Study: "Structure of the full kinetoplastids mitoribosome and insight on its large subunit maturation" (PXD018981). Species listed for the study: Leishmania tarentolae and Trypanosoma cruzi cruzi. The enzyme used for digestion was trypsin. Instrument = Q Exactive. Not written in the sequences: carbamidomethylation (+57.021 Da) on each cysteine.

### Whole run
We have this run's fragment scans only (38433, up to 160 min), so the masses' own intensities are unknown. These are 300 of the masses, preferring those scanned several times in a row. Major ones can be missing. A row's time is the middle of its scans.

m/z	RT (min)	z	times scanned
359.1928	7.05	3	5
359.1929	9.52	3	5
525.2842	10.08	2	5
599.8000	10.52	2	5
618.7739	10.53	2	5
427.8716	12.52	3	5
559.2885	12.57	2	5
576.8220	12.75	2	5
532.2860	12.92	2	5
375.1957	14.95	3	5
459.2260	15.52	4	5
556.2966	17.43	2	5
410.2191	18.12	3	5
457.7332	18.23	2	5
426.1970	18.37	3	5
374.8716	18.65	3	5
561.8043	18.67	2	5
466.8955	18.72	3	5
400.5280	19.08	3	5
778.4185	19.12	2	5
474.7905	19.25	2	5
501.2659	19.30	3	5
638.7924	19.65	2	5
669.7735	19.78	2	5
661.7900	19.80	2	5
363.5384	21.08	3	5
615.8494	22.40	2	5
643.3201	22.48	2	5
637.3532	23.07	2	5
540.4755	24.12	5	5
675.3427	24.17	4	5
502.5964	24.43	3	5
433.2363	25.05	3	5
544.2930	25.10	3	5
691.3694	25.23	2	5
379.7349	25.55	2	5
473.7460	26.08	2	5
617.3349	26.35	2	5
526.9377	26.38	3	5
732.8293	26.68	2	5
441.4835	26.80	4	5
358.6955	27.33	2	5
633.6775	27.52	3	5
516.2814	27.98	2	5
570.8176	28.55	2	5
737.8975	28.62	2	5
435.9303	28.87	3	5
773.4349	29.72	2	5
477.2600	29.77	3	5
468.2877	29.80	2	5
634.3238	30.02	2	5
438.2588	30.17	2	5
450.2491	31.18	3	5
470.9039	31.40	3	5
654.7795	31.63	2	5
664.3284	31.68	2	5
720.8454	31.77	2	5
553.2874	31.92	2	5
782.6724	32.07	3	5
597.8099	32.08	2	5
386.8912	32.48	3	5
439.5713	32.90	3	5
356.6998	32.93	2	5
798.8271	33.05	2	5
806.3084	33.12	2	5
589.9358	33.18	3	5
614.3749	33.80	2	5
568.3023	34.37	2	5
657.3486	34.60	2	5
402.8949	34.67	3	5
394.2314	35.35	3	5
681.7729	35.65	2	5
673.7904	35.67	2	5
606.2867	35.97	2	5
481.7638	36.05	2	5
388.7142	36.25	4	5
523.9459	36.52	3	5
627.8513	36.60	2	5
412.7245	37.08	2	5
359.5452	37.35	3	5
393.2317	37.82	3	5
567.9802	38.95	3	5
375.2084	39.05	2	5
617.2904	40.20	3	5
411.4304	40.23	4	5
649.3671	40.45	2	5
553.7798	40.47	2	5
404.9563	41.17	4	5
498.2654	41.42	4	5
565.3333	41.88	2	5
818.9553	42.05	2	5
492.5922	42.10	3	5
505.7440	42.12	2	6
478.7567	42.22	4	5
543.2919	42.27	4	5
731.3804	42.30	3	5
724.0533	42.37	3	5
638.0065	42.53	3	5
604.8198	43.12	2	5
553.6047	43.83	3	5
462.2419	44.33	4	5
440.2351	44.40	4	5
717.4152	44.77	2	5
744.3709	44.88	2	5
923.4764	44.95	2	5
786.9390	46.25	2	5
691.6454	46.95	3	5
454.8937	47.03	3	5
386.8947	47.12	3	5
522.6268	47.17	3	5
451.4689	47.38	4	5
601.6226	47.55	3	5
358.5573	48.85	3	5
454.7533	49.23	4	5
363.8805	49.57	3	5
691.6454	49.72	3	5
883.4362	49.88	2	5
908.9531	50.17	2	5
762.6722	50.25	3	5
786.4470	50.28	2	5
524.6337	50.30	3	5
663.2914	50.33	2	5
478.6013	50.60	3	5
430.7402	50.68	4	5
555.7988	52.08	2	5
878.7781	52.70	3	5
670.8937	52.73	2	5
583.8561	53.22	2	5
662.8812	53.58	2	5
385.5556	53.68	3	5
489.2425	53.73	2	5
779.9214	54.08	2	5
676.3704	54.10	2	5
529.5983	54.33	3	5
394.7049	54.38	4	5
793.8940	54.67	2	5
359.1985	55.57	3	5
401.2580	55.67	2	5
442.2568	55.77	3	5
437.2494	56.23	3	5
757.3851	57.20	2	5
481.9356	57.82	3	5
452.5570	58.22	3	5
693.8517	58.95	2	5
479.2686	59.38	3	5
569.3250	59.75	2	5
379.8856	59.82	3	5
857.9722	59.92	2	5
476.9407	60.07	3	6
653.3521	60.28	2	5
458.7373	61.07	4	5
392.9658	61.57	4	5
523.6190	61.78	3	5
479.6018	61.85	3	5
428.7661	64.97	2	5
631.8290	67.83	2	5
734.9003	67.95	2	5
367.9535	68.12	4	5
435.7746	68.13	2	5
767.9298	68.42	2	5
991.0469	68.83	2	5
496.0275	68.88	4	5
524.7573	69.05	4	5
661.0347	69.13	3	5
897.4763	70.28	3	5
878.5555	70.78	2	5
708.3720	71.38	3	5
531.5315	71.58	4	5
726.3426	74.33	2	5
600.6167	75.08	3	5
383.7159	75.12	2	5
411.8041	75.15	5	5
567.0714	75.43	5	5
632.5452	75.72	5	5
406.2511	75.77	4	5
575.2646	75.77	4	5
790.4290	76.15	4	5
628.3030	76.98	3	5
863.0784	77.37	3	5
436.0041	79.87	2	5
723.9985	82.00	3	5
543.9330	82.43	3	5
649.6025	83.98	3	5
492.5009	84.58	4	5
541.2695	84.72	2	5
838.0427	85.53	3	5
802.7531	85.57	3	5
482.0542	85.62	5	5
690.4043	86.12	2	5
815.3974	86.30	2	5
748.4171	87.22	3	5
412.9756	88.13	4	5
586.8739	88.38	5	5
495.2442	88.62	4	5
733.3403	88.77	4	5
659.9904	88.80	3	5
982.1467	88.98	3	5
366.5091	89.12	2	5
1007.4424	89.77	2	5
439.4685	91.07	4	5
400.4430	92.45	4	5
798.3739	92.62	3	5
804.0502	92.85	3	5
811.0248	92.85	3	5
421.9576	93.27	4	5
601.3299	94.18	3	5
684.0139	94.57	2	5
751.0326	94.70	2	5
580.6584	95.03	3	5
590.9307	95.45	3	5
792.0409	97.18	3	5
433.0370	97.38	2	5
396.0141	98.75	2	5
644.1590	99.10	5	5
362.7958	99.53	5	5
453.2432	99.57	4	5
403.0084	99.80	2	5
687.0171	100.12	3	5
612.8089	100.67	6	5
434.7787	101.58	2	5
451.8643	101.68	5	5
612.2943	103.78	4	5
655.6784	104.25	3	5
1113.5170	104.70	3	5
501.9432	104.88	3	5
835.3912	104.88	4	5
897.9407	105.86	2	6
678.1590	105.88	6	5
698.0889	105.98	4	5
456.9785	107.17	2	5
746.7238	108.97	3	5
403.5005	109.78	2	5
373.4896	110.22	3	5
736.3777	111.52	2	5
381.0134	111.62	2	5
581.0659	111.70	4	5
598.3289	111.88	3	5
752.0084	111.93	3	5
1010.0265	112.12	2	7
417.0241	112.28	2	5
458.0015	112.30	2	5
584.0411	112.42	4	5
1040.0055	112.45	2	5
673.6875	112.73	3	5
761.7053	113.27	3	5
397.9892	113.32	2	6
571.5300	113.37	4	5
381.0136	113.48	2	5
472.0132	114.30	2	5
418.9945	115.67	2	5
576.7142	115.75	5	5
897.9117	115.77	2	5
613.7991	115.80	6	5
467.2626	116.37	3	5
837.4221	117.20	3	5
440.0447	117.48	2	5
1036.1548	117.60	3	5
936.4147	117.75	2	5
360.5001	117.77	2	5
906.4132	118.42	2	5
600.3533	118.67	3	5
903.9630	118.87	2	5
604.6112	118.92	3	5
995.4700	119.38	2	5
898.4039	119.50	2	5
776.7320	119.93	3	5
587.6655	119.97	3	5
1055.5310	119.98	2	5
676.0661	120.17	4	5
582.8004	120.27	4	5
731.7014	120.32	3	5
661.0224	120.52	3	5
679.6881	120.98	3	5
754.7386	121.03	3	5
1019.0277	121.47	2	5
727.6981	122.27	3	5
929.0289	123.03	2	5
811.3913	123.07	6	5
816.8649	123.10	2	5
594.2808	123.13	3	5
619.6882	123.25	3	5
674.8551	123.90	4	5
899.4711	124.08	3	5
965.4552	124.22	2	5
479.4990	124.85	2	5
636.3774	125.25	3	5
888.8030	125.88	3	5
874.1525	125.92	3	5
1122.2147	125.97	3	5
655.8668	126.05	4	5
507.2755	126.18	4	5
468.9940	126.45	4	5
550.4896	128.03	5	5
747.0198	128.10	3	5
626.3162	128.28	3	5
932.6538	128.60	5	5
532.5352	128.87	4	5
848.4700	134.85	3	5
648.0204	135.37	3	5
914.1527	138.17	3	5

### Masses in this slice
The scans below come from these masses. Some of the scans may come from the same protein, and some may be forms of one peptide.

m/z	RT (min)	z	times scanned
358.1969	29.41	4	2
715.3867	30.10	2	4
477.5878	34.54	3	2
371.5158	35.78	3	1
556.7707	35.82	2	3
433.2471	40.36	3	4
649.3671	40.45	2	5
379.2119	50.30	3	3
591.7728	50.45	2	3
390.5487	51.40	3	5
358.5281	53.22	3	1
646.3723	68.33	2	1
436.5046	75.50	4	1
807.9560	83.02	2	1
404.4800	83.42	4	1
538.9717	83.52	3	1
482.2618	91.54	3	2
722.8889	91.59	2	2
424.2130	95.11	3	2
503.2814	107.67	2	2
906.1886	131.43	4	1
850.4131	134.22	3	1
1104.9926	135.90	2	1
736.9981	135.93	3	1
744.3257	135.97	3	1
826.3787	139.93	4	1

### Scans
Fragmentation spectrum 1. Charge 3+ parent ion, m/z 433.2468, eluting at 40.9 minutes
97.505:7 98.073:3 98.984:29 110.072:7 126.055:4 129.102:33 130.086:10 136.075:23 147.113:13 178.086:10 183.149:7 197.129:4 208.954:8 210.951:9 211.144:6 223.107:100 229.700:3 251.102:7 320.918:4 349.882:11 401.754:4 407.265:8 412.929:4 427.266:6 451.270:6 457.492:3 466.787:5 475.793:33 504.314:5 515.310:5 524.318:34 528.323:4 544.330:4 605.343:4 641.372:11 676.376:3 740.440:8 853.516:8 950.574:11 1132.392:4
Annotation: H immonium 110.072 | y1-H2O 129.102 | y1-NH3 130.086 | Y immonium 136.075 | y1 147.113 | int(PL-CO) 183.149 | int(PL) 211.144 | a2 223.107 | b2 251.102 | y10 3+ 349.882 | int(PPLV) 407.265 | y8 2+ 427.266 | y9-H2O 2+ 466.787 | y9 2+ 475.793 | y5 504.314 | y10-H2O 2+ 515.310 | y10 2+ 524.318 | int(PLVHAS) 605.343 | y6 641.372 | y7 740.440 | y8 853.516 | y9 950.574
Proposed peptide: SYPPLVHASAKK
Estimated confidence: almost certain, 99%
Other possibilities: -
From: Uncharacterized protein (C3747_146g35, A0A2V2W7M5, Trypanosoma cruzi)

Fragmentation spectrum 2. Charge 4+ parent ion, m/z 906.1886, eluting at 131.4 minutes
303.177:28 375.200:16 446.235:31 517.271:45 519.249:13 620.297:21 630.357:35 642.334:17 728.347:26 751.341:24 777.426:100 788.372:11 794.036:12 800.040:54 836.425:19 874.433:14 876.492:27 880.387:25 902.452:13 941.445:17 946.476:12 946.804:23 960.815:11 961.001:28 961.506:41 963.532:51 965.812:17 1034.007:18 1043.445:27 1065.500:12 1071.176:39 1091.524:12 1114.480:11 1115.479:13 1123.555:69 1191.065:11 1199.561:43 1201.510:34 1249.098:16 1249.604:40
Annotation: y3 375.200 | y4 446.235 | y5 517.271 | y6 630.357 | b11 2+ 642.334 | y7 777.426 | b20 3+ 800.040 | y8 876.492 | y9 963.532 | b17 2+ 1034.007 | b18 2+ 1091.524 | y10 1123.555 | b20-NH3 2+ 1191.065 | b20 2+ 1199.561 | b21 2+ 1249.098 | b21 2+ 13C 1249.604
Proposed peptide: RPETDTNEKLVKYTDFEDTDVCSVFLAAAER picked at isotope +2
Estimated confidence: highly likely, 90%
Other possibilities: -
From: Uncharacterized protein (C3747_146g35, A0A2V2W7M5, Trypanosoma cruzi)

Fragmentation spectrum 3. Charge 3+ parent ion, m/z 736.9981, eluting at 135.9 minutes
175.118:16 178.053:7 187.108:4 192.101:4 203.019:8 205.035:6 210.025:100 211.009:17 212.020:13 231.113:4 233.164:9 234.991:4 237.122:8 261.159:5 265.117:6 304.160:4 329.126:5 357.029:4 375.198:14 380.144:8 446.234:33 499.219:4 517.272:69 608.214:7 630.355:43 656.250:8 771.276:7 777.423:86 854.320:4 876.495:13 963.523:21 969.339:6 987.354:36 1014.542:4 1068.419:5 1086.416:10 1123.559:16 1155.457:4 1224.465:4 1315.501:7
Annotation: y1 175.118 | int(SV) 187.108 | int(FL-CO) 233.164 | a2 237.122 | int(FL) 261.159 | b2 265.117 | y2 304.160 | y3 375.198 | b3 380.144 | y4 446.234 | y5 517.272 | y6 630.355 | b5 656.250 | b6 771.276 | y7 777.423 | b7-H2O 854.320 | y8 876.495 | y9 963.523 | b8-H2O 969.339 | b8 987.354 | b9-H2O 1068.419 | b9 1086.416 | y10 1123.559
Proposed peptide: YTDFEDTDVCSVFLAAAER
Estimated confidence: almost certain, 99%
Other possibilities: -
From: Uncharacterized protein (C3747_146g35, A0A2V2W7M5, Trypanosoma cruzi)

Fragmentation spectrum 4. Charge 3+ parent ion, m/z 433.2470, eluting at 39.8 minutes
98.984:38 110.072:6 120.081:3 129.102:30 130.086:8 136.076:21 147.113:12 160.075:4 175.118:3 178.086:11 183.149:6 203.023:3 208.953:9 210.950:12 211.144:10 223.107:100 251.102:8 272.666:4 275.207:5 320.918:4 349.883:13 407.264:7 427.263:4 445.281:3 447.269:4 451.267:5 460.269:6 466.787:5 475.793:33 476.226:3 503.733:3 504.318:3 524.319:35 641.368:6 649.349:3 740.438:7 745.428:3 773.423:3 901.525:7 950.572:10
The same precursor as scan 1. Recurring here: scan 1's y5, y6, y7, y8 2+, y9, y9 2+, y10 2+ and y10 3+.
Annotation: H immonium 110.072 | y1-H2O 129.102 | y1-NH3 130.086 | Y immonium 136.076 | y1 147.113 | int(PL-CO) 183.149 | int(PL) 211.144 | a2 223.107 | b2 251.102 | y2 275.207 | y10 3+ 349.883 | int(PPLV) 407.264 | y8 2+ 427.263 | int(PLVH) 447.269 | y9-H2O 2+ 466.787 | y9 2+ 475.793 | y5 504.318 | y10 2+ 524.319 | y6 641.368 | y7 740.438 | y9 950.572
Proposed peptide: SYPPLVHASAKK
Estimated confidence: almost certain, 99%
Other possibilities: -
From: Uncharacterized protein (C3747_146g35, A0A2V2W7M5, Trypanosoma cruzi)

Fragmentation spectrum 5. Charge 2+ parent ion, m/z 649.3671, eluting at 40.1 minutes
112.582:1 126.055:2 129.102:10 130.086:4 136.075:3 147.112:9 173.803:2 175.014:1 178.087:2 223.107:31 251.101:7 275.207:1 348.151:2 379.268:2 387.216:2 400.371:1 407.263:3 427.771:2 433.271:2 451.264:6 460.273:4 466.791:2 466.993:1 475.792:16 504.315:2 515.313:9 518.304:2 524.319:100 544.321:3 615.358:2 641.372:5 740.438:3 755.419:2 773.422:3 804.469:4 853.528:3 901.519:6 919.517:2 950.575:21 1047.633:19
Same neutral mass as scan 4, in a different charge state and at about the same time. Recurring here: that scan's y1, y2, y5, y6, y7, y9, y9 2+ and y10 2+.
Annotation: y1-H2O 129.102 | y1-NH3 130.086 | Y immonium 136.075 | y1 147.112 | a2 223.107 | b2 251.101 | y2 275.207 | b3 348.151 | int(PPLV) 407.263 | y4 433.271 | y9-H2O 2+ 466.791 | y9 2+ 475.792 | y5 504.315 | y10-H2O 2+ 515.313 | int(PLVHA) 518.304 | y10 2+ 524.319 | int(PPLVH) 544.321 | int(PPLVHA) 615.358 | y6 641.372 | y7 740.438 | y8 853.528 | y9 950.575 | y10 1047.633
Proposed peptide: SYPPLVHASAKK
Estimated confidence: almost certain, 99%
Other possibilities: -
From: Uncharacterized protein (C3747_146g35, A0A2V2W7M5, Trypanosoma cruzi)

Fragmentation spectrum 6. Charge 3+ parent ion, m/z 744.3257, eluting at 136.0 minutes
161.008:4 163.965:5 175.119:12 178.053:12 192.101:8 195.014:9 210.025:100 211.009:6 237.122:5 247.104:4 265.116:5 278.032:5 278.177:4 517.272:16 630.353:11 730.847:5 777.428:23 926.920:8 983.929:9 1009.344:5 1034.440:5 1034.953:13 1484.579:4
Annotation: y1 175.119 | a2 237.122 | b2-H2O 247.104 | b2 265.116 | y5 517.272 | y6 630.353 | y13 2+ 730.847 | y7 777.428 | y17 2+ 983.929 | b8 1009.344 | y18 2+ 1034.440
Proposed peptide: YTDFEDTDVCSVFLAAAER, carrying a sodium ion in place of a proton (+21.982 Da) at an undetermined site
Estimated confidence: about even, 40%
Other possibilities: -
From: Uncharacterized protein (C3747_146g35, A0A2V2W7M5, Trypanosoma cruzi), if the peptide is right

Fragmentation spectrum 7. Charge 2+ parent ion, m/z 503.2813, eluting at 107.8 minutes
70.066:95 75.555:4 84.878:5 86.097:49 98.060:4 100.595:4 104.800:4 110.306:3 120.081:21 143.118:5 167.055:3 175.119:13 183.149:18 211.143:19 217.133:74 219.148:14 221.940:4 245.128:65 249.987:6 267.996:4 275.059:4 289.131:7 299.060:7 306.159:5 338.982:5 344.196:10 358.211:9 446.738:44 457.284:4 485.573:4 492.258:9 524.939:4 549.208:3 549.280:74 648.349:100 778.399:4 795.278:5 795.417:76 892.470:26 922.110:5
Annotation: P immonium 70.066 | L/I immonium 86.097 | F immonium 120.081 | y1 175.119 | a2 183.149 | b2 211.143 | int(PF-CO) 217.133 | int(PF) 245.128 | y2-NH3 289.131 | y2 306.159 | int(PFV) 344.196 | b3 358.211 | y8 2+ 446.738 | b4 457.284 | y4 492.258 | y5 549.280 | y6 648.349 | y7 795.417 | y8 892.470
Proposed peptide: IPFVGSVMR
Estimated confidence: almost certain, 99%
Other possibilities: -
From: Uncharacterized protein (C3747_146g35, A0A2V2W7M5, Trypanosoma cruzi)

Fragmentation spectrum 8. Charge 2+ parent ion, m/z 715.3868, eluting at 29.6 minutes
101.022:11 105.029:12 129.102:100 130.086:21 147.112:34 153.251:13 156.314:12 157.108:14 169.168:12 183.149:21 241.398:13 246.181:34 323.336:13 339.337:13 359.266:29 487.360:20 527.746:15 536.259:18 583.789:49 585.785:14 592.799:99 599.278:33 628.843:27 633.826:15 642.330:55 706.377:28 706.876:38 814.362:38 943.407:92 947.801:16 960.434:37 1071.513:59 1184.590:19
Annotation: y1-H2O 129.102 | y1-NH3 130.086 | y1 147.112 | y2 246.181 | y3 359.266 | y4 487.360 | b9-NH3 2+ 527.746 | b9 2+ 536.259 | b10-H2O 2+ 583.789 | b10 2+ 592.799 | b5 599.278 | b11-NH3 2+ 633.826 | b11 2+ 642.330 | parent-H2O 2+ 706.377 | parent-NH3 2+ 706.876 | b7 814.362 | b8 943.407 | b9 1071.513 | b10 1184.590
Proposed peptide: RPETDTNEKLVK
Estimated confidence: almost certain, 99%
Other possibilities: -
From: Uncharacterized protein (C3747_146g35, A0A2V2W7M5, Trypanosoma cruzi)

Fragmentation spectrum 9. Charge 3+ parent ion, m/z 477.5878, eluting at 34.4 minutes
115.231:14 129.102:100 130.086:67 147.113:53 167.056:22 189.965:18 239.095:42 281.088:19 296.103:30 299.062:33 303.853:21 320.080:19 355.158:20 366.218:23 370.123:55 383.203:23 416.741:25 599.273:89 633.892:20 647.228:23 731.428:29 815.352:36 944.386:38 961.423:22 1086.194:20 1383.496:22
Compared with scan 8, the neutral mass is about 0.98 Da heavier. Recurring here: that scan's b5 and y1. Moved by the same mass: scan 8's b7 to 815.352, b8 to 944.386.
Annotation: y1-H2O 129.102 | y1-NH3 130.086 | y1 147.113 | y6 2+ 366.218 | b3 383.203 | y7 2+ 416.741 | b5 599.273 | y6 731.428 | b7 815.352 | b8 944.386
Proposed peptide: RPETDTN(deam)EKLVK
Estimated confidence: almost certain, 99%
Other possibilities: -
From: Uncharacterized protein (C3747_146g35, A0A2V2W7M5, Trypanosoma cruzi)

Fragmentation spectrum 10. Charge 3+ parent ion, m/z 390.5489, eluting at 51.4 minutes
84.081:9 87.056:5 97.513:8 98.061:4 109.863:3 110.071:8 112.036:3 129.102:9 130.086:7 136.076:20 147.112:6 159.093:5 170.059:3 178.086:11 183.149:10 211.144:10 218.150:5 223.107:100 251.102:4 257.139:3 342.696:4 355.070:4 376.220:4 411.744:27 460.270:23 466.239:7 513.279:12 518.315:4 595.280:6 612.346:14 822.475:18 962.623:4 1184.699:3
Relative to scan 1, this peptide measures about 128.09 Da lighter. The peaks in common include scan 1's b2 and y1. Moved by the same mass, divided by the ion's charge: that scan's y5 to 376.220 (y4 here), y6 to 513.279 (y5 here), y7 to 612.346 (y6 here), y9 to 822.475 (y8 here), y9 2+ to 411.744 (y8 2+ here).
Annotation: K-NH3 immonium 84.081 | H immonium 110.071 | y1-H2O 129.102 | y1-NH3 130.086 | Y immonium 136.076 | y1 147.112 | int(PL-CO) 183.149 | int(PL) 211.144 | y2 218.150 | a2 223.107 | b2 251.102 | y5 2+ 257.139 | y4 376.220 | y8 2+ 411.744 | y9 2+ 460.270 | y5 513.279 | y6 612.346 | y8 822.475
Proposed peptide: SYPPLVHASAK
Estimated confidence: almost certain, 99%
Other possibilities: -
From: Uncharacterized protein (C3747_146g35, A0A2V2W7M5, Trypanosoma cruzi)

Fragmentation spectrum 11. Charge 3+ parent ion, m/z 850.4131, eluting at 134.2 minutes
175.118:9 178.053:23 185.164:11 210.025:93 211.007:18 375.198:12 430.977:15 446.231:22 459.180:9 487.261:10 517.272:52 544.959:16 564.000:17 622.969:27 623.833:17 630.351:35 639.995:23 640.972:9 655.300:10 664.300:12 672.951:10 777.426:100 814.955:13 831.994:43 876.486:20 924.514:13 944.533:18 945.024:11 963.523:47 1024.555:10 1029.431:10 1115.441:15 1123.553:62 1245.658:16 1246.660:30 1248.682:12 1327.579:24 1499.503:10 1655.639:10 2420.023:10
Against scan 3, this peptide measures about 340.24 Da heavier. Shared peaks include that scan's y3, y4, y5, y6, y7, y8, y9 and y10. Shifted by that mass: scan 3's b8 to 1327.579 (b11 here).
Annotation: y1 175.118 | a2 185.164 | y3 375.198 | y4 446.231 | y5 517.272 | y6 630.351 | b11-H2O 2+ 655.300 | b11 2+ 664.300 | y7 777.426 | y8 876.486 | y9 963.523 | y10 1123.553 | b11 1327.579
Proposed peptide: LVKYTDFEDTDVCSVFLAAAER
Estimated confidence: highly likely, 90%
Other possibilities: -
From: Uncharacterized protein (C3747_146g35, A0A2V2W7M5, Trypanosoma cruzi)

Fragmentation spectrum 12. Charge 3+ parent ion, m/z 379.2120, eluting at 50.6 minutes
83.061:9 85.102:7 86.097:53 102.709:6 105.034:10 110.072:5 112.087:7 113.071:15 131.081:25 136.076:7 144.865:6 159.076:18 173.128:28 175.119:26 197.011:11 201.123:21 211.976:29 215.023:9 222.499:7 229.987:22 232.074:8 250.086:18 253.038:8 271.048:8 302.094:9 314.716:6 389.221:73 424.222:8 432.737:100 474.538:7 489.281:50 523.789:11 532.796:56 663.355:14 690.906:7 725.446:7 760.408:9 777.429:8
Annotation: L/I immonium 86.097 | R-NH3 immonium 112.087 | a2 131.081 | Y immonium 136.076 | b2 159.076 | int(SL-CO) 173.128 | y1 175.119 | int(SL) 201.123 | y6 2+ 389.221 | y7-NH3 2+ 424.222 | y7 2+ 432.737 | y8 2+ 489.281 | y9-H2O 2+ 523.789 | y9 2+ 532.796 | y5-NH3 663.355 | y6-NH3 760.408 | y6 777.429
Proposed peptide: ASLSPSVYRR
Estimated confidence: almost certain, 99%
Other possibilities: -
From: Uncharacterized protein (C3747_146g35, A0A2V2W7M5, Trypanosoma cruzi)

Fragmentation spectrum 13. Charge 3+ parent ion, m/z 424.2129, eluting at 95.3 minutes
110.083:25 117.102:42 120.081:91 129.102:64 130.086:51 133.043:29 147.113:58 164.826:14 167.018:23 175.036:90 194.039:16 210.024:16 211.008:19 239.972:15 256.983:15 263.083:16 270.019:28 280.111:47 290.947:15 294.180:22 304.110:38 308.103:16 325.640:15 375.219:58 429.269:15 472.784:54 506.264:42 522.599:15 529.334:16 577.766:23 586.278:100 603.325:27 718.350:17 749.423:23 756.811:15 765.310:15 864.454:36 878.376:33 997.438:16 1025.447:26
Annotation: F immonium 120.081 | y1-H2O 129.102 | y1-NH3 130.086 | C(cam) immonium 133.043 | y1 147.113 | y2 294.180 | y6 2+ 375.219 | y8 2+ 506.264 | y9-NH3 2+ 577.766 | y9 2+ 586.278 | y6 749.423 | y7 864.454
Proposed peptide: VCFDERGLFK
Estimated confidence: almost certain, 99%
Other possibilities: -
From: Uncharacterized protein (C3747_146g35, A0A2V2W7M5, Trypanosoma cruzi)

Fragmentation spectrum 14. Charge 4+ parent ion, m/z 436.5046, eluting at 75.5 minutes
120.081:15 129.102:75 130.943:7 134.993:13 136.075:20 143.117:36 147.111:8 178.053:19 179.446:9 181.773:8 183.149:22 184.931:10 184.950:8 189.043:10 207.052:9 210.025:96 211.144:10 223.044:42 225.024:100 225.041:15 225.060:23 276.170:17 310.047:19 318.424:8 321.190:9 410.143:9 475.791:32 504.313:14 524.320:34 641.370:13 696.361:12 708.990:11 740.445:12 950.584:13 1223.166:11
Compared with scan 5, this peptide measures about 445.27 Da heavier. Shared peaks include that scan's y1, y5, y6, y7, y9, y9 2+ and y10 2+. Shifted by that mass: scan 5's b2 to 696.361 (b6 here).
Annotation: F immonium 120.081 | y1-H2O 129.102 | Y immonium 136.075 | a2 143.117 | y1 147.111 | y6 2+ 321.190 | y9 2+ 475.791 | y5 504.313 | y10 2+ 524.320 | y6 641.370 | b6 696.361 | y7 740.445 | y9 950.584
Proposed peptide: GLFKSYPPLVHASAKK
Estimated confidence: highly likely, 90%
Other possibilities: -
From: Uncharacterized protein (C3747_146g35, A0A2V2W7M5, Trypanosoma cruzi)

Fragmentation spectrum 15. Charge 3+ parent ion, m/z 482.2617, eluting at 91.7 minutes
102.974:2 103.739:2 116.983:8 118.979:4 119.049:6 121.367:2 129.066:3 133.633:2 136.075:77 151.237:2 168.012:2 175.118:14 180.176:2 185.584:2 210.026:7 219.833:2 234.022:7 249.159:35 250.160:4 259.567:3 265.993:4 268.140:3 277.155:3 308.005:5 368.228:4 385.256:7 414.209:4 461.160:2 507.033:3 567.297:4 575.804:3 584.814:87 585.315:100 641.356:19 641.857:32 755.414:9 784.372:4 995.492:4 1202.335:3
Annotation: int(GA) 129.066 | Y immonium 136.075 | y1 175.118 | a2 249.159 | b2 277.155 | y3-NH3 368.228 | y3 385.256 | int(GARE) 414.209 | y10-H2O 2+ 575.804 | y10 2+ 584.814 | y10 2+ 13C 585.315 | y11 2+ 641.356 | y6 755.414
Proposed peptide: YIGAREPWSPIR
Estimated confidence: highly likely, 90%
Other possibilities: -
From: Uncharacterized protein (C3747_146g35, A0A2V2W7M5, Trypanosoma cruzi)

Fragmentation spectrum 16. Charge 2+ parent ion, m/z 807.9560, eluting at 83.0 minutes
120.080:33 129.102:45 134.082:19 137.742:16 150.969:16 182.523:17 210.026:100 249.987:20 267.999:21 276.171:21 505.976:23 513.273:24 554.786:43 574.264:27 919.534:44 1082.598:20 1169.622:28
Annotation: F immonium 120.080 | y1-H2O 129.102 | y5 513.273 | y9 919.534 | y10 1082.598 | y11 1169.622
Proposed peptide: GLFKSYPPLVHASAK
Estimated confidence: highly likely, 90%
Other possibilities: -
From: Uncharacterized protein (C3747_146g35, A0A2V2W7M5, Trypanosoma cruzi)

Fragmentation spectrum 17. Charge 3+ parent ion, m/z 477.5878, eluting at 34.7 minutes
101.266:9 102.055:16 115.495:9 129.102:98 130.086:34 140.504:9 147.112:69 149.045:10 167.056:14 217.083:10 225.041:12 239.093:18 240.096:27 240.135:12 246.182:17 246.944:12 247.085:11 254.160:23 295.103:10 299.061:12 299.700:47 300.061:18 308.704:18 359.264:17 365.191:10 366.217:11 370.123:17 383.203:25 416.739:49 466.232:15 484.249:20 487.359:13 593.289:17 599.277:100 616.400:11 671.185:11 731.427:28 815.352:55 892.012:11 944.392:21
Same precursor as scan 9 and at about the same time. Shared peaks include that scan's b3, b5, b7, b8, y1, y6, y6 2+ and y7 2+.
Annotation: E immonium 102.055 | y1-H2O 129.102 | y1-NH3 130.086 | y1 147.112 | int(TD) 217.083 | y2 246.182 | b2 254.160 | y5-H2O 2+ 299.700 | y5 2+ 308.704 | y3 359.264 | b3-H2O 365.191 | y6 2+ 366.217 | b3 383.203 | y7 2+ 416.739 | b4 484.249 | y4 487.359 | b10 2+ 593.289 | b5 599.277 | y5 616.400 | y6 731.427 | b7 815.352 | b8 944.392
Proposed peptide: RPETDTN(deam)EKLVK
Estimated confidence: almost certain, 99%
Other possibilities: -
From: Uncharacterized protein (C3747_146g35, A0A2V2W7M5, Trypanosoma cruzi)

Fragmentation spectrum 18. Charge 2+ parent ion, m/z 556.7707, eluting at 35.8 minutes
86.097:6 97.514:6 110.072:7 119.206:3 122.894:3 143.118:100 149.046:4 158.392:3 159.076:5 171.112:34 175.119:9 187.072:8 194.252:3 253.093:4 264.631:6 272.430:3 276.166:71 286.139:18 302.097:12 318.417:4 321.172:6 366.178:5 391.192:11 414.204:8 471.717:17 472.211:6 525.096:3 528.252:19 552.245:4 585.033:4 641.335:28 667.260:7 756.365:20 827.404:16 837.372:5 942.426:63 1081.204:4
Annotation: L/I immonium 86.097 | H immonium 110.072 | a2 143.118 | int(DA-CO) 159.076 | b2 171.112 | y1 175.119 | int(DA) 187.072 | int(HD) 253.093 | y2 276.166 | b3 286.139 | int(DAD) 302.097 | y5 2+ 321.172 | int(DLH) 366.178 | y3 391.192 | y7 2+ 414.204 | y8 2+ 471.717 | y4 528.252 | y5 641.335 | y6 756.365 | y7 827.404 | b8 837.372 | y8 942.426
Proposed peptide: AVDADLHDTR
Estimated confidence: almost certain, 99%
Other possibilities: -
From: Uncharacterized protein (C3747_146g35, A0A2V2W7M5, Trypanosoma cruzi)

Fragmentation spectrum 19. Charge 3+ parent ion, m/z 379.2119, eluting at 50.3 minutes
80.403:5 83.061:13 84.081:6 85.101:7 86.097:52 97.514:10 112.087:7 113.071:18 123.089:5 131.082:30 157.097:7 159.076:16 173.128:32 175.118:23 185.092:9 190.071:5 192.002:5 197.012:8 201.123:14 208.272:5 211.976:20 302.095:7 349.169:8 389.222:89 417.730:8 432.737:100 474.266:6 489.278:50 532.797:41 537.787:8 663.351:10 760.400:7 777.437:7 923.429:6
The same precursor as scan 12 and at about the same time. Recurring here: scan 12's b2, y1, y6, y6 2+, y7 2+, y8 2+ and y9 2+.
Annotation: L/I immonium 86.097 | R-NH3 immonium 112.087 | a2 131.082 | int(SP-CO) 157.097 | b2 159.076 | int(SL-CO) 173.128 | y1 175.118 | int(SP) 185.092 | int(SL) 201.123 | y6 2+ 389.222 | y7 2+ 432.737 | y8 2+ 489.278 | y9 2+ 532.797 | y5-NH3 663.351 | y6 777.437
Proposed peptide: ASLSPSVYRR
Estimated confidence: almost certain, 99%
Other possibilities: -
From: Uncharacterized protein (C3747_146g35, A0A2V2W7M5, Trypanosoma cruzi)

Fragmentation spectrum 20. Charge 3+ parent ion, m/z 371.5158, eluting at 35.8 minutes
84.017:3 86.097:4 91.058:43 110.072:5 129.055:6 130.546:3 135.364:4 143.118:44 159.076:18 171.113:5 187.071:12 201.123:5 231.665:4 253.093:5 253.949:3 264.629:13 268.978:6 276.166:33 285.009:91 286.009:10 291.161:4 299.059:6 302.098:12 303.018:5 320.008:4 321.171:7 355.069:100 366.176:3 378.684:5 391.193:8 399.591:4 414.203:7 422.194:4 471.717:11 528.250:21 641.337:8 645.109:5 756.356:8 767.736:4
The same neutral mass as scan 18, in a different charge state and at about the same time. The peaks in common include scan 18's y2, y3, y4, y5, y5 2+, y6, y7 2+ and y8 2+.
Annotation: L/I immonium 86.097 | H immonium 110.072 | a2 143.118 | b2 171.113 | y4 2+ 264.629 | y2 276.166 | int(DAD) 302.098 | y5 2+ 321.171 | int(DLH) 366.176 | y6 2+ 378.684 | y3 391.193 | y7 2+ 414.203 | y8 2+ 471.717 | y4 528.250 | y5 641.337 | y6 756.356
Proposed peptide: AVDADLHDTR
Estimated confidence: almost certain, 99%
Other possibilities: -
From: Uncharacterized protein (C3747_146g35, A0A2V2W7M5, Trypanosoma cruzi)

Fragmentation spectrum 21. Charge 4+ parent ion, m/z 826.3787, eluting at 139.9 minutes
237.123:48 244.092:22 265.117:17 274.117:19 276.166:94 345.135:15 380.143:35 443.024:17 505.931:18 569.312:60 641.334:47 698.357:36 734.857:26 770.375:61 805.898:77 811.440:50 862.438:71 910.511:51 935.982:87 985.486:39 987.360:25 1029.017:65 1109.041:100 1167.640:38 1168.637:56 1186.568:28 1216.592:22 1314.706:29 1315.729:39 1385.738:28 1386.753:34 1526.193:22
Relative to scan 3, this peptide measures about 1093.51 Da heavier. The peaks in common include that scan's b2, b3 and b8.
Annotation: a2 237.123 | b2 265.117 | y2 276.166 | b3 380.143 | y5 641.334 | y13 2+ 734.857 | y14 2+ 770.375 | y15 2+ 805.898 | y16 2+ 862.438 | y17 2+ 935.982 | b8 987.360 | y19 2+ 1029.017 | y20 2+ 1109.041
Proposed peptide: YTDFEDTDVCSVFLAAAERAVDADLHDTR
Estimated confidence: highly likely, 90%
Other possibilities: -
From: Uncharacterized protein (C3747_146g35, A0A2V2W7M5, Trypanosoma cruzi)
Another precursor seems to contribute: NETLEKGEGIDWGTAEALAFGSLVLEGTHVR [z=4] - b2 244.092 | y5 569.312 | y6 698.357 | y7 811.440 | y8 910.511 | y11 1167.640 | y12 1314.706

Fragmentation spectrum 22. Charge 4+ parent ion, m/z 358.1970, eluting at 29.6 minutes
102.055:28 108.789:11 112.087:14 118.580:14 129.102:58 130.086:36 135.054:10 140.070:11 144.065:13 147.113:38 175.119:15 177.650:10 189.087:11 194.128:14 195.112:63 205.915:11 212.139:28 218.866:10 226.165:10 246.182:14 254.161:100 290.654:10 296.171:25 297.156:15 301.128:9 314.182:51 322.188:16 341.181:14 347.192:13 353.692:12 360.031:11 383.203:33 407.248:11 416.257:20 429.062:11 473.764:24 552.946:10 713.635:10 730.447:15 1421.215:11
Compared with scan 9, the neutral mass is about 0.98 Da lighter. Recurring here: scan 9's b3 and y1. Shifted by that mass: that scan's y6 to 730.447.
Annotation: E immonium 102.055 | R-NH3 immonium 112.087 | b2-H2O 2+ 118.580 | y1-H2O 129.102 | y1-NH3 130.086 | y1 147.113 | a2 226.165 | y2 246.182 | b2 254.161 | parent-H2O 4+ 353.692 | b3 383.203 | y7-H2O 2+ 407.248 | y8 2+ 473.764 | y6 730.447
Proposed peptide: RPETDTNEKLVK
Estimated confidence: almost certain, 99%
Other possibilities: -
From: Uncharacterized protein (C3747_146g35, A0A2V2W7M5, Trypanosoma cruzi)

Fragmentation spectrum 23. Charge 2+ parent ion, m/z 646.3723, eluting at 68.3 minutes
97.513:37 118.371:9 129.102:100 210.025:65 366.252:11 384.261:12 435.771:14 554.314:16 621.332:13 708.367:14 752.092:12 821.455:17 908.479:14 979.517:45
Annotation: b4-H2O 366.252 | b4 384.261 | y10 2+ 554.314 | y5 621.332 | y6 708.367 | y7 821.455 | y8 908.479 | y9 979.517
Proposed peptide: ALKASLSPSVYR
Estimated confidence: almost certain, 99%
Other possibilities: -
From: Uncharacterized protein (C3747_146g35, A0A2V2W7M5, Trypanosoma cruzi)

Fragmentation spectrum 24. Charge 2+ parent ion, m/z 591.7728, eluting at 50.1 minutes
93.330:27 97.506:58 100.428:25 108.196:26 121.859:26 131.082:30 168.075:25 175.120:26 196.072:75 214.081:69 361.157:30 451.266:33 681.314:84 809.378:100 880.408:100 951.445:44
Annotation: y1 175.120 | b3-H2O 214.081 | y3 451.266 | y5 681.314 | y6 809.378 | y7 880.408 | y8 951.445
Proposed peptide: GSSAAQDDLYR
Estimated confidence: almost certain, 99%
Other possibilities: -
From: Uncharacterized protein (C3747_146g35, A0A2V2W7M5, Trypanosoma cruzi)

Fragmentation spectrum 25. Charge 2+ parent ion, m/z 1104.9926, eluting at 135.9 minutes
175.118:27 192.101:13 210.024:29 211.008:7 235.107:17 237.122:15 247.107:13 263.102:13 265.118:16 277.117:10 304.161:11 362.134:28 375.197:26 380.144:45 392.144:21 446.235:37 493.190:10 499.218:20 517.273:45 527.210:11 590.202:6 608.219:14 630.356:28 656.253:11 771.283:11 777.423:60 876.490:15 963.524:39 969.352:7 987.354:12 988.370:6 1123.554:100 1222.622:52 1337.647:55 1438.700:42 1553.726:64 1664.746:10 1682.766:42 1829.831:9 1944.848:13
The same neutral mass as scan 3, in a different charge state and at about the same time. Recurring here: scan 3's y3, y4, y5, y6, y7, y8, y9 and y10.
Annotation: y1 175.118 | int(DF-CO) 235.107 | a2 237.122 | b2-H2O 247.107 | int(DF) 263.102 | b2 265.118 | int(FE) 277.117 | y2 304.161 | b3-H2O 362.134 | y3 375.197 | b3 380.144 | int(DFE) 392.144 | y4 446.235 | int(TDFE) 493.190 | a4 499.218 | y5 517.273 | b4 527.210 | y6 630.356 | b5 656.253 | b6 771.283 | y7 777.423 | y8 876.490 | y9 963.524 | b8-H2O 969.352 | b8 987.354 | y10 1123.554 | y11 1222.622 | y12 1337.647 | y13 1438.700 | y14 1553.726 | y15-H2O 1664.746 | y15 1682.766 | y16 1829.831 | y17 1944.848
Proposed peptide: YTDFEDTDVCSVFLAAAER
Estimated confidence: almost certain, 99%
Other possibilities: -
From: Uncharacterized protein (C3747_146g35, A0A2V2W7M5, Trypanosoma cruzi)

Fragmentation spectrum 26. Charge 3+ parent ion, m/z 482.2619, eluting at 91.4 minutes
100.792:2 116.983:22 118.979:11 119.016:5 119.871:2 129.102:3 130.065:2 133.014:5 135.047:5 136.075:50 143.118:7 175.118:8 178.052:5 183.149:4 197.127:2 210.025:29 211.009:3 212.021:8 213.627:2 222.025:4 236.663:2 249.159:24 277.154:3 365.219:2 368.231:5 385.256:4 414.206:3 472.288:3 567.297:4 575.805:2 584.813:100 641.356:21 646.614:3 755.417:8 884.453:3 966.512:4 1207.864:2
The same precursor as scan 15 and at about the same time. The peaks in common include that scan's b2, y1, y3, y6, y10 2+ and y11 2+.
Annotation: Y immonium 136.075 | y1 175.118 | a2 249.159 | b2 277.154 | y3-NH3 368.231 | y3 385.256 | int(GARE) 414.206 | y4 472.288 | y10-H2O 2+ 575.805 | y10 2+ 584.813 | y11 2+ 641.356 | y6 755.417 | y7 884.453
Proposed peptide: YIGAREPWSPIR
Estimated confidence: almost certain, 99%
Other possibilities: -
From: Uncharacterized protein (C3747_146g35, A0A2V2W7M5, Trypanosoma cruzi)

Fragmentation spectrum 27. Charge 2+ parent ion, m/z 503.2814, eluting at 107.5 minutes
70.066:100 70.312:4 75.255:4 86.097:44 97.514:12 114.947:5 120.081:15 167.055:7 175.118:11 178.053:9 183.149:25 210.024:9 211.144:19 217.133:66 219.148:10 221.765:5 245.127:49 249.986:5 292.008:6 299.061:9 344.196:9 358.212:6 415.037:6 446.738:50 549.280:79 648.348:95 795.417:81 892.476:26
Same precursor as scan 7 and at about the same time. Recurring here: scan 7's b2, b3, y1, y5, y6, y7, y8 and y8 2+.
Annotation: P immonium 70.066 | L/I immonium 86.097 | F immonium 120.081 | y1 175.118 | a2 183.149 | b2 211.144 | int(PF-CO) 217.133 | int(PF) 245.127 | int(PFV) 344.196 | b3 358.212 | y8 2+ 446.738 | y5 549.280 | y6 648.348 | y7 795.417 | y8 892.476
Proposed peptide: IPFVGSVMR
Estimated confidence: almost certain, 99%
Other possibilities: -
From: Uncharacterized protein (C3747_146g35, A0A2V2W7M5, Trypanosoma cruzi)

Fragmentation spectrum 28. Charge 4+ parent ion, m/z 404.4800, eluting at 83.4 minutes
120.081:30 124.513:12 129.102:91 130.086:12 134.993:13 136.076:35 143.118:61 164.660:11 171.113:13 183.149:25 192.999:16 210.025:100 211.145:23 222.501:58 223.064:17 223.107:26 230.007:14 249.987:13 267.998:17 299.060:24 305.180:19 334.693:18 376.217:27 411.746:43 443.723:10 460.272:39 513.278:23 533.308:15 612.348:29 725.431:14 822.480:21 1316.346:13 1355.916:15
Compared with scan 14, this peptide measures about 128.10 Da lighter. Shifted by that mass, divided by the ion's charge: that scan's y5 to 376.217 (y4 here), y6 to 513.278 (y5 here), y7 to 612.348 (y6 here), y9 to 822.480 (y8 here), y9 2+ to 411.746 (y8 2+ here).
Annotation: F immonium 120.081 | y1-H2O 129.102 | y1-NH3 130.086 | Y immonium 136.076 | a2 143.118 | b2 171.113 | int(PL-CO) 183.149 | int(PL) 211.145 | y3 305.180 | y4 376.217 | y8 2+ 411.746 | y9 2+ 460.272 | y5 513.278 | b5 533.308 | y6 612.348 | y7 725.431 | y8 822.480
Proposed peptide: GLFKSYPPLVHASAK
Estimated confidence: almost certain, 99%
Other possibilities: -
From: Uncharacterized protein (C3747_146g35, A0A2V2W7M5, Trypanosoma cruzi)

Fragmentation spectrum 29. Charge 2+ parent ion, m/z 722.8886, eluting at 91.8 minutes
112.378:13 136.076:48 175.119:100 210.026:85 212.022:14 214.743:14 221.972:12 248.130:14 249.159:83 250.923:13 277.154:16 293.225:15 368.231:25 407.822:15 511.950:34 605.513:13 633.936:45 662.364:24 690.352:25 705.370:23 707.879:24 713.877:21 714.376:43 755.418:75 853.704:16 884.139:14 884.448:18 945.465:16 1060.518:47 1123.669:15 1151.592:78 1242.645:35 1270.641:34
Same neutral mass as scan 15, at another charge and at about the same time. The peaks in common include scan 15's b2, y1 and y6.
Annotation: Y immonium 136.076 | y1 175.119 | a2 249.159 | b2 277.154 | y3-NH3 368.231 | a6 662.364 | b6 690.352 | parent-H2O 2+ 713.877 | parent-NH3 2+ 714.376 | y6 755.418 | b9 1060.518 | y10-NH3 1151.592 | b11 1270.641
Proposed peptide: YIGAREPWSPIR
Estimated confidence: highly likely, 90%
Other possibilities: -
From: Uncharacterized protein (C3747_146g35, A0A2V2W7M5, Trypanosoma cruzi)

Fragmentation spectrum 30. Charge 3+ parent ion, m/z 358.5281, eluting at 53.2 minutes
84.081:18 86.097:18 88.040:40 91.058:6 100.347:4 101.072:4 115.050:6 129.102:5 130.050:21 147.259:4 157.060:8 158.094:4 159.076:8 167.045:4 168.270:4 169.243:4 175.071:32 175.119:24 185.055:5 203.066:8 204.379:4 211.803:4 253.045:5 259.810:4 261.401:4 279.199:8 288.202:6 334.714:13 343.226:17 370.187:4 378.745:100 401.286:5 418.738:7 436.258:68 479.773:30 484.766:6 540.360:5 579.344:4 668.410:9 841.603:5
Annotation: L/I immonium 86.097 | a1 88.040 | Q immonium 101.072 | y1-NH3 158.094 | a2 175.071 | y1 175.119 | b2-H2O 185.055 | b2 203.066 | y4 2+ 279.199 | y2 288.202 | y5-NH3 2+ 334.714 | y5 2+ 343.226 | y6 2+ 378.745 | y3 401.286 | y7 2+ 436.258 | y8 2+ 479.773 | y4-NH3 540.360
Proposed peptide: DSDAQRLLR
Estimated confidence: almost certain, 99%
Other possibilities: -
From: Uncharacterized protein (C3747_146g35, A0A2V2W7M5, Trypanosoma cruzi)

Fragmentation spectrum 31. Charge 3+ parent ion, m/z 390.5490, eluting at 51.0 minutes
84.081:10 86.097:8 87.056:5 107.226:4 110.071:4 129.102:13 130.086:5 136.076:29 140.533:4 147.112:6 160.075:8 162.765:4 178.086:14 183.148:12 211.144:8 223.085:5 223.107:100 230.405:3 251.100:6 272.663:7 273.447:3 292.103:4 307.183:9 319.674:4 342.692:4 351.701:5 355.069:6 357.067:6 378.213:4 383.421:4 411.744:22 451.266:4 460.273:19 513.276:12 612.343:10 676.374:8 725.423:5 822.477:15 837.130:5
The same precursor as scan 10 and at about the same time. The peaks in common include scan 10's b2, y1, y5, y6, y8, y8 2+ and y9 2+.
Annotation: K-NH3 immonium 84.081 | L/I immonium 86.097 | H immonium 110.071 | y1-H2O 129.102 | y1-NH3 130.086 | Y immonium 136.076 | y1 147.112 | int(PL-CO) 183.148 | int(PL) 211.144 | a2 223.107 | b2 251.100 | y9 3+ 307.183 | y8 2+ 411.744 | y9-H2O 2+ 451.266 | y9 2+ 460.273 | y5 513.276 | y6 612.343 | y7 725.423 | y8 822.477
Proposed peptide: SYPPLVHASAK
Estimated confidence: almost certain, 99%
Other possibilities: -
From: Uncharacterized protein (C3747_146g35, A0A2V2W7M5, Trypanosoma cruzi)

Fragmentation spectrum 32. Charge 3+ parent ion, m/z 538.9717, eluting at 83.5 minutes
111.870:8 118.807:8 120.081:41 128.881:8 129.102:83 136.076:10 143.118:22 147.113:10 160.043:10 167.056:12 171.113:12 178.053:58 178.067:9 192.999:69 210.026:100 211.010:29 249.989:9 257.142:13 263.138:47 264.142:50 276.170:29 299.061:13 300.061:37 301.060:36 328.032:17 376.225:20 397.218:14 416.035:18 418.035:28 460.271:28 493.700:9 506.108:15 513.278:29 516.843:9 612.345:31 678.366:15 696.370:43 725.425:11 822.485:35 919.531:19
The same neutral mass as scan 28, at another charge and at about the same time. Recurring here: scan 28's b2, y4, y5, y6, y7, y8 and y9 2+.
Annotation: F immonium 120.081 | y1-H2O 129.102 | Y immonium 136.076 | a2 143.118 | y1 147.113 | b2 171.113 | y5 2+ 257.142 | y4 376.225 | b7 2+ 397.218 | y9 2+ 460.271 | y5 513.278 | y6 612.345 | b6-H2O 678.366 | b6 696.370 | y7 725.425 | y8 822.485 | y9 919.531
Proposed peptide: GLFKSYPPLVHASAK
Estimated confidence: almost certain, 99%
Other possibilities: -
From: Uncharacterized protein (C3747_146g35, A0A2V2W7M5, Trypanosoma cruzi)

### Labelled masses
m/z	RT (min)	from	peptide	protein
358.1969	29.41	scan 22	RPETDTNEKLVK	Uncharacterized protein (A0A2V2W7M5)
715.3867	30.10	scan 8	RPETDTNEKLVK	Uncharacterized protein (A0A2V2W7M5)
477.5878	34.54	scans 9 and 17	RPETDTN(deam)EKLVK	Uncharacterized protein (A0A2V2W7M5)
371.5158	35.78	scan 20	AVDADLHDTR	Uncharacterized protein (A0A2V2W7M5)
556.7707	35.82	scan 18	AVDADLHDTR	Uncharacterized protein (A0A2V2W7M5)
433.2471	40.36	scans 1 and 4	SYPPLVHASAKK	Uncharacterized protein (A0A2V2W7M5)
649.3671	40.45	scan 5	SYPPLVHASAKK	Uncharacterized protein (A0A2V2W7M5)
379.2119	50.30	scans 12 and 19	ASLSPSVYRR	Uncharacterized protein (A0A2V2W7M5)
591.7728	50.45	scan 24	GSSAAQDDLYR	Uncharacterized protein (A0A2V2W7M5)
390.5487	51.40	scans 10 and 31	SYPPLVHASAK	Uncharacterized protein (A0A2V2W7M5)
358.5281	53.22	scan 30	DSDAQRLLR	Uncharacterized protein (A0A2V2W7M5)
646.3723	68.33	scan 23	ALKASLSPSVYR	Uncharacterized protein (A0A2V2W7M5)
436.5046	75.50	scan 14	GLFKSYPPLVHASAKK	Uncharacterized protein (A0A2V2W7M5)
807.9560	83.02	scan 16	GLFKSYPPLVHASAK	Uncharacterized protein (A0A2V2W7M5)
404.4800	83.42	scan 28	GLFKSYPPLVHASAK	Uncharacterized protein (A0A2V2W7M5)
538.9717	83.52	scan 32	GLFKSYPPLVHASAK	Uncharacterized protein (A0A2V2W7M5)
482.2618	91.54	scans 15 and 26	YIGAREPWSPIR	Uncharacterized protein (A0A2V2W7M5)
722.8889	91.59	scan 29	YIGAREPWSPIR	Uncharacterized protein (A0A2V2W7M5)
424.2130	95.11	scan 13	VCFDERGLFK	Uncharacterized protein (A0A2V2W7M5)
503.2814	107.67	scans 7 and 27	IPFVGSVMR	Uncharacterized protein (A0A2V2W7M5)
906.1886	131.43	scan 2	RPETDTNEKLVKYTDFEDTDVCSVFLAAAER picked at isotope +2	Uncharacterized protein (A0A2V2W7M5)
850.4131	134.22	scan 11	LVKYTDFEDTDVCSVFLAAAER	Uncharacterized protein (A0A2V2W7M5)
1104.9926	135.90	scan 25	YTDFEDTDVCSVFLAAAER	Uncharacterized protein (A0A2V2W7M5)
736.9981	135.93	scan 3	YTDFEDTDVCSVFLAAAER	Uncharacterized protein (A0A2V2W7M5)
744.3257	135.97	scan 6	YTDFEDTDVCSVFLAAAER with a sodium ion in place of a proton (+21.982 Da) (unlocalised) (only a guess)	Uncharacterized protein (A0A2V2W7M5), if the peptide is right
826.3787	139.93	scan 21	YTDFEDTDVCSVFLAAAERAVDADLHDTR	Uncharacterized protein (A0A2V2W7M5)

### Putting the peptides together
- Scans 1, 2, 3, 4, 5, 7, 8, 9, 10, 11, 12, 13, 14, 15, 16, 17, 18, 19, 20, 21, 22, 23, 24, 25, 26, 27, 28, 29, 30, 31 and 32: 17 peptides of Uncharacterized protein (C3747_146g35, A0A2V2W7M5, Trypanosoma cruzi). These scans cover residues 201-213, 252-301, 345-353, 358-368 and 386-419 of its 677 residues. Scan 6 may belong here too.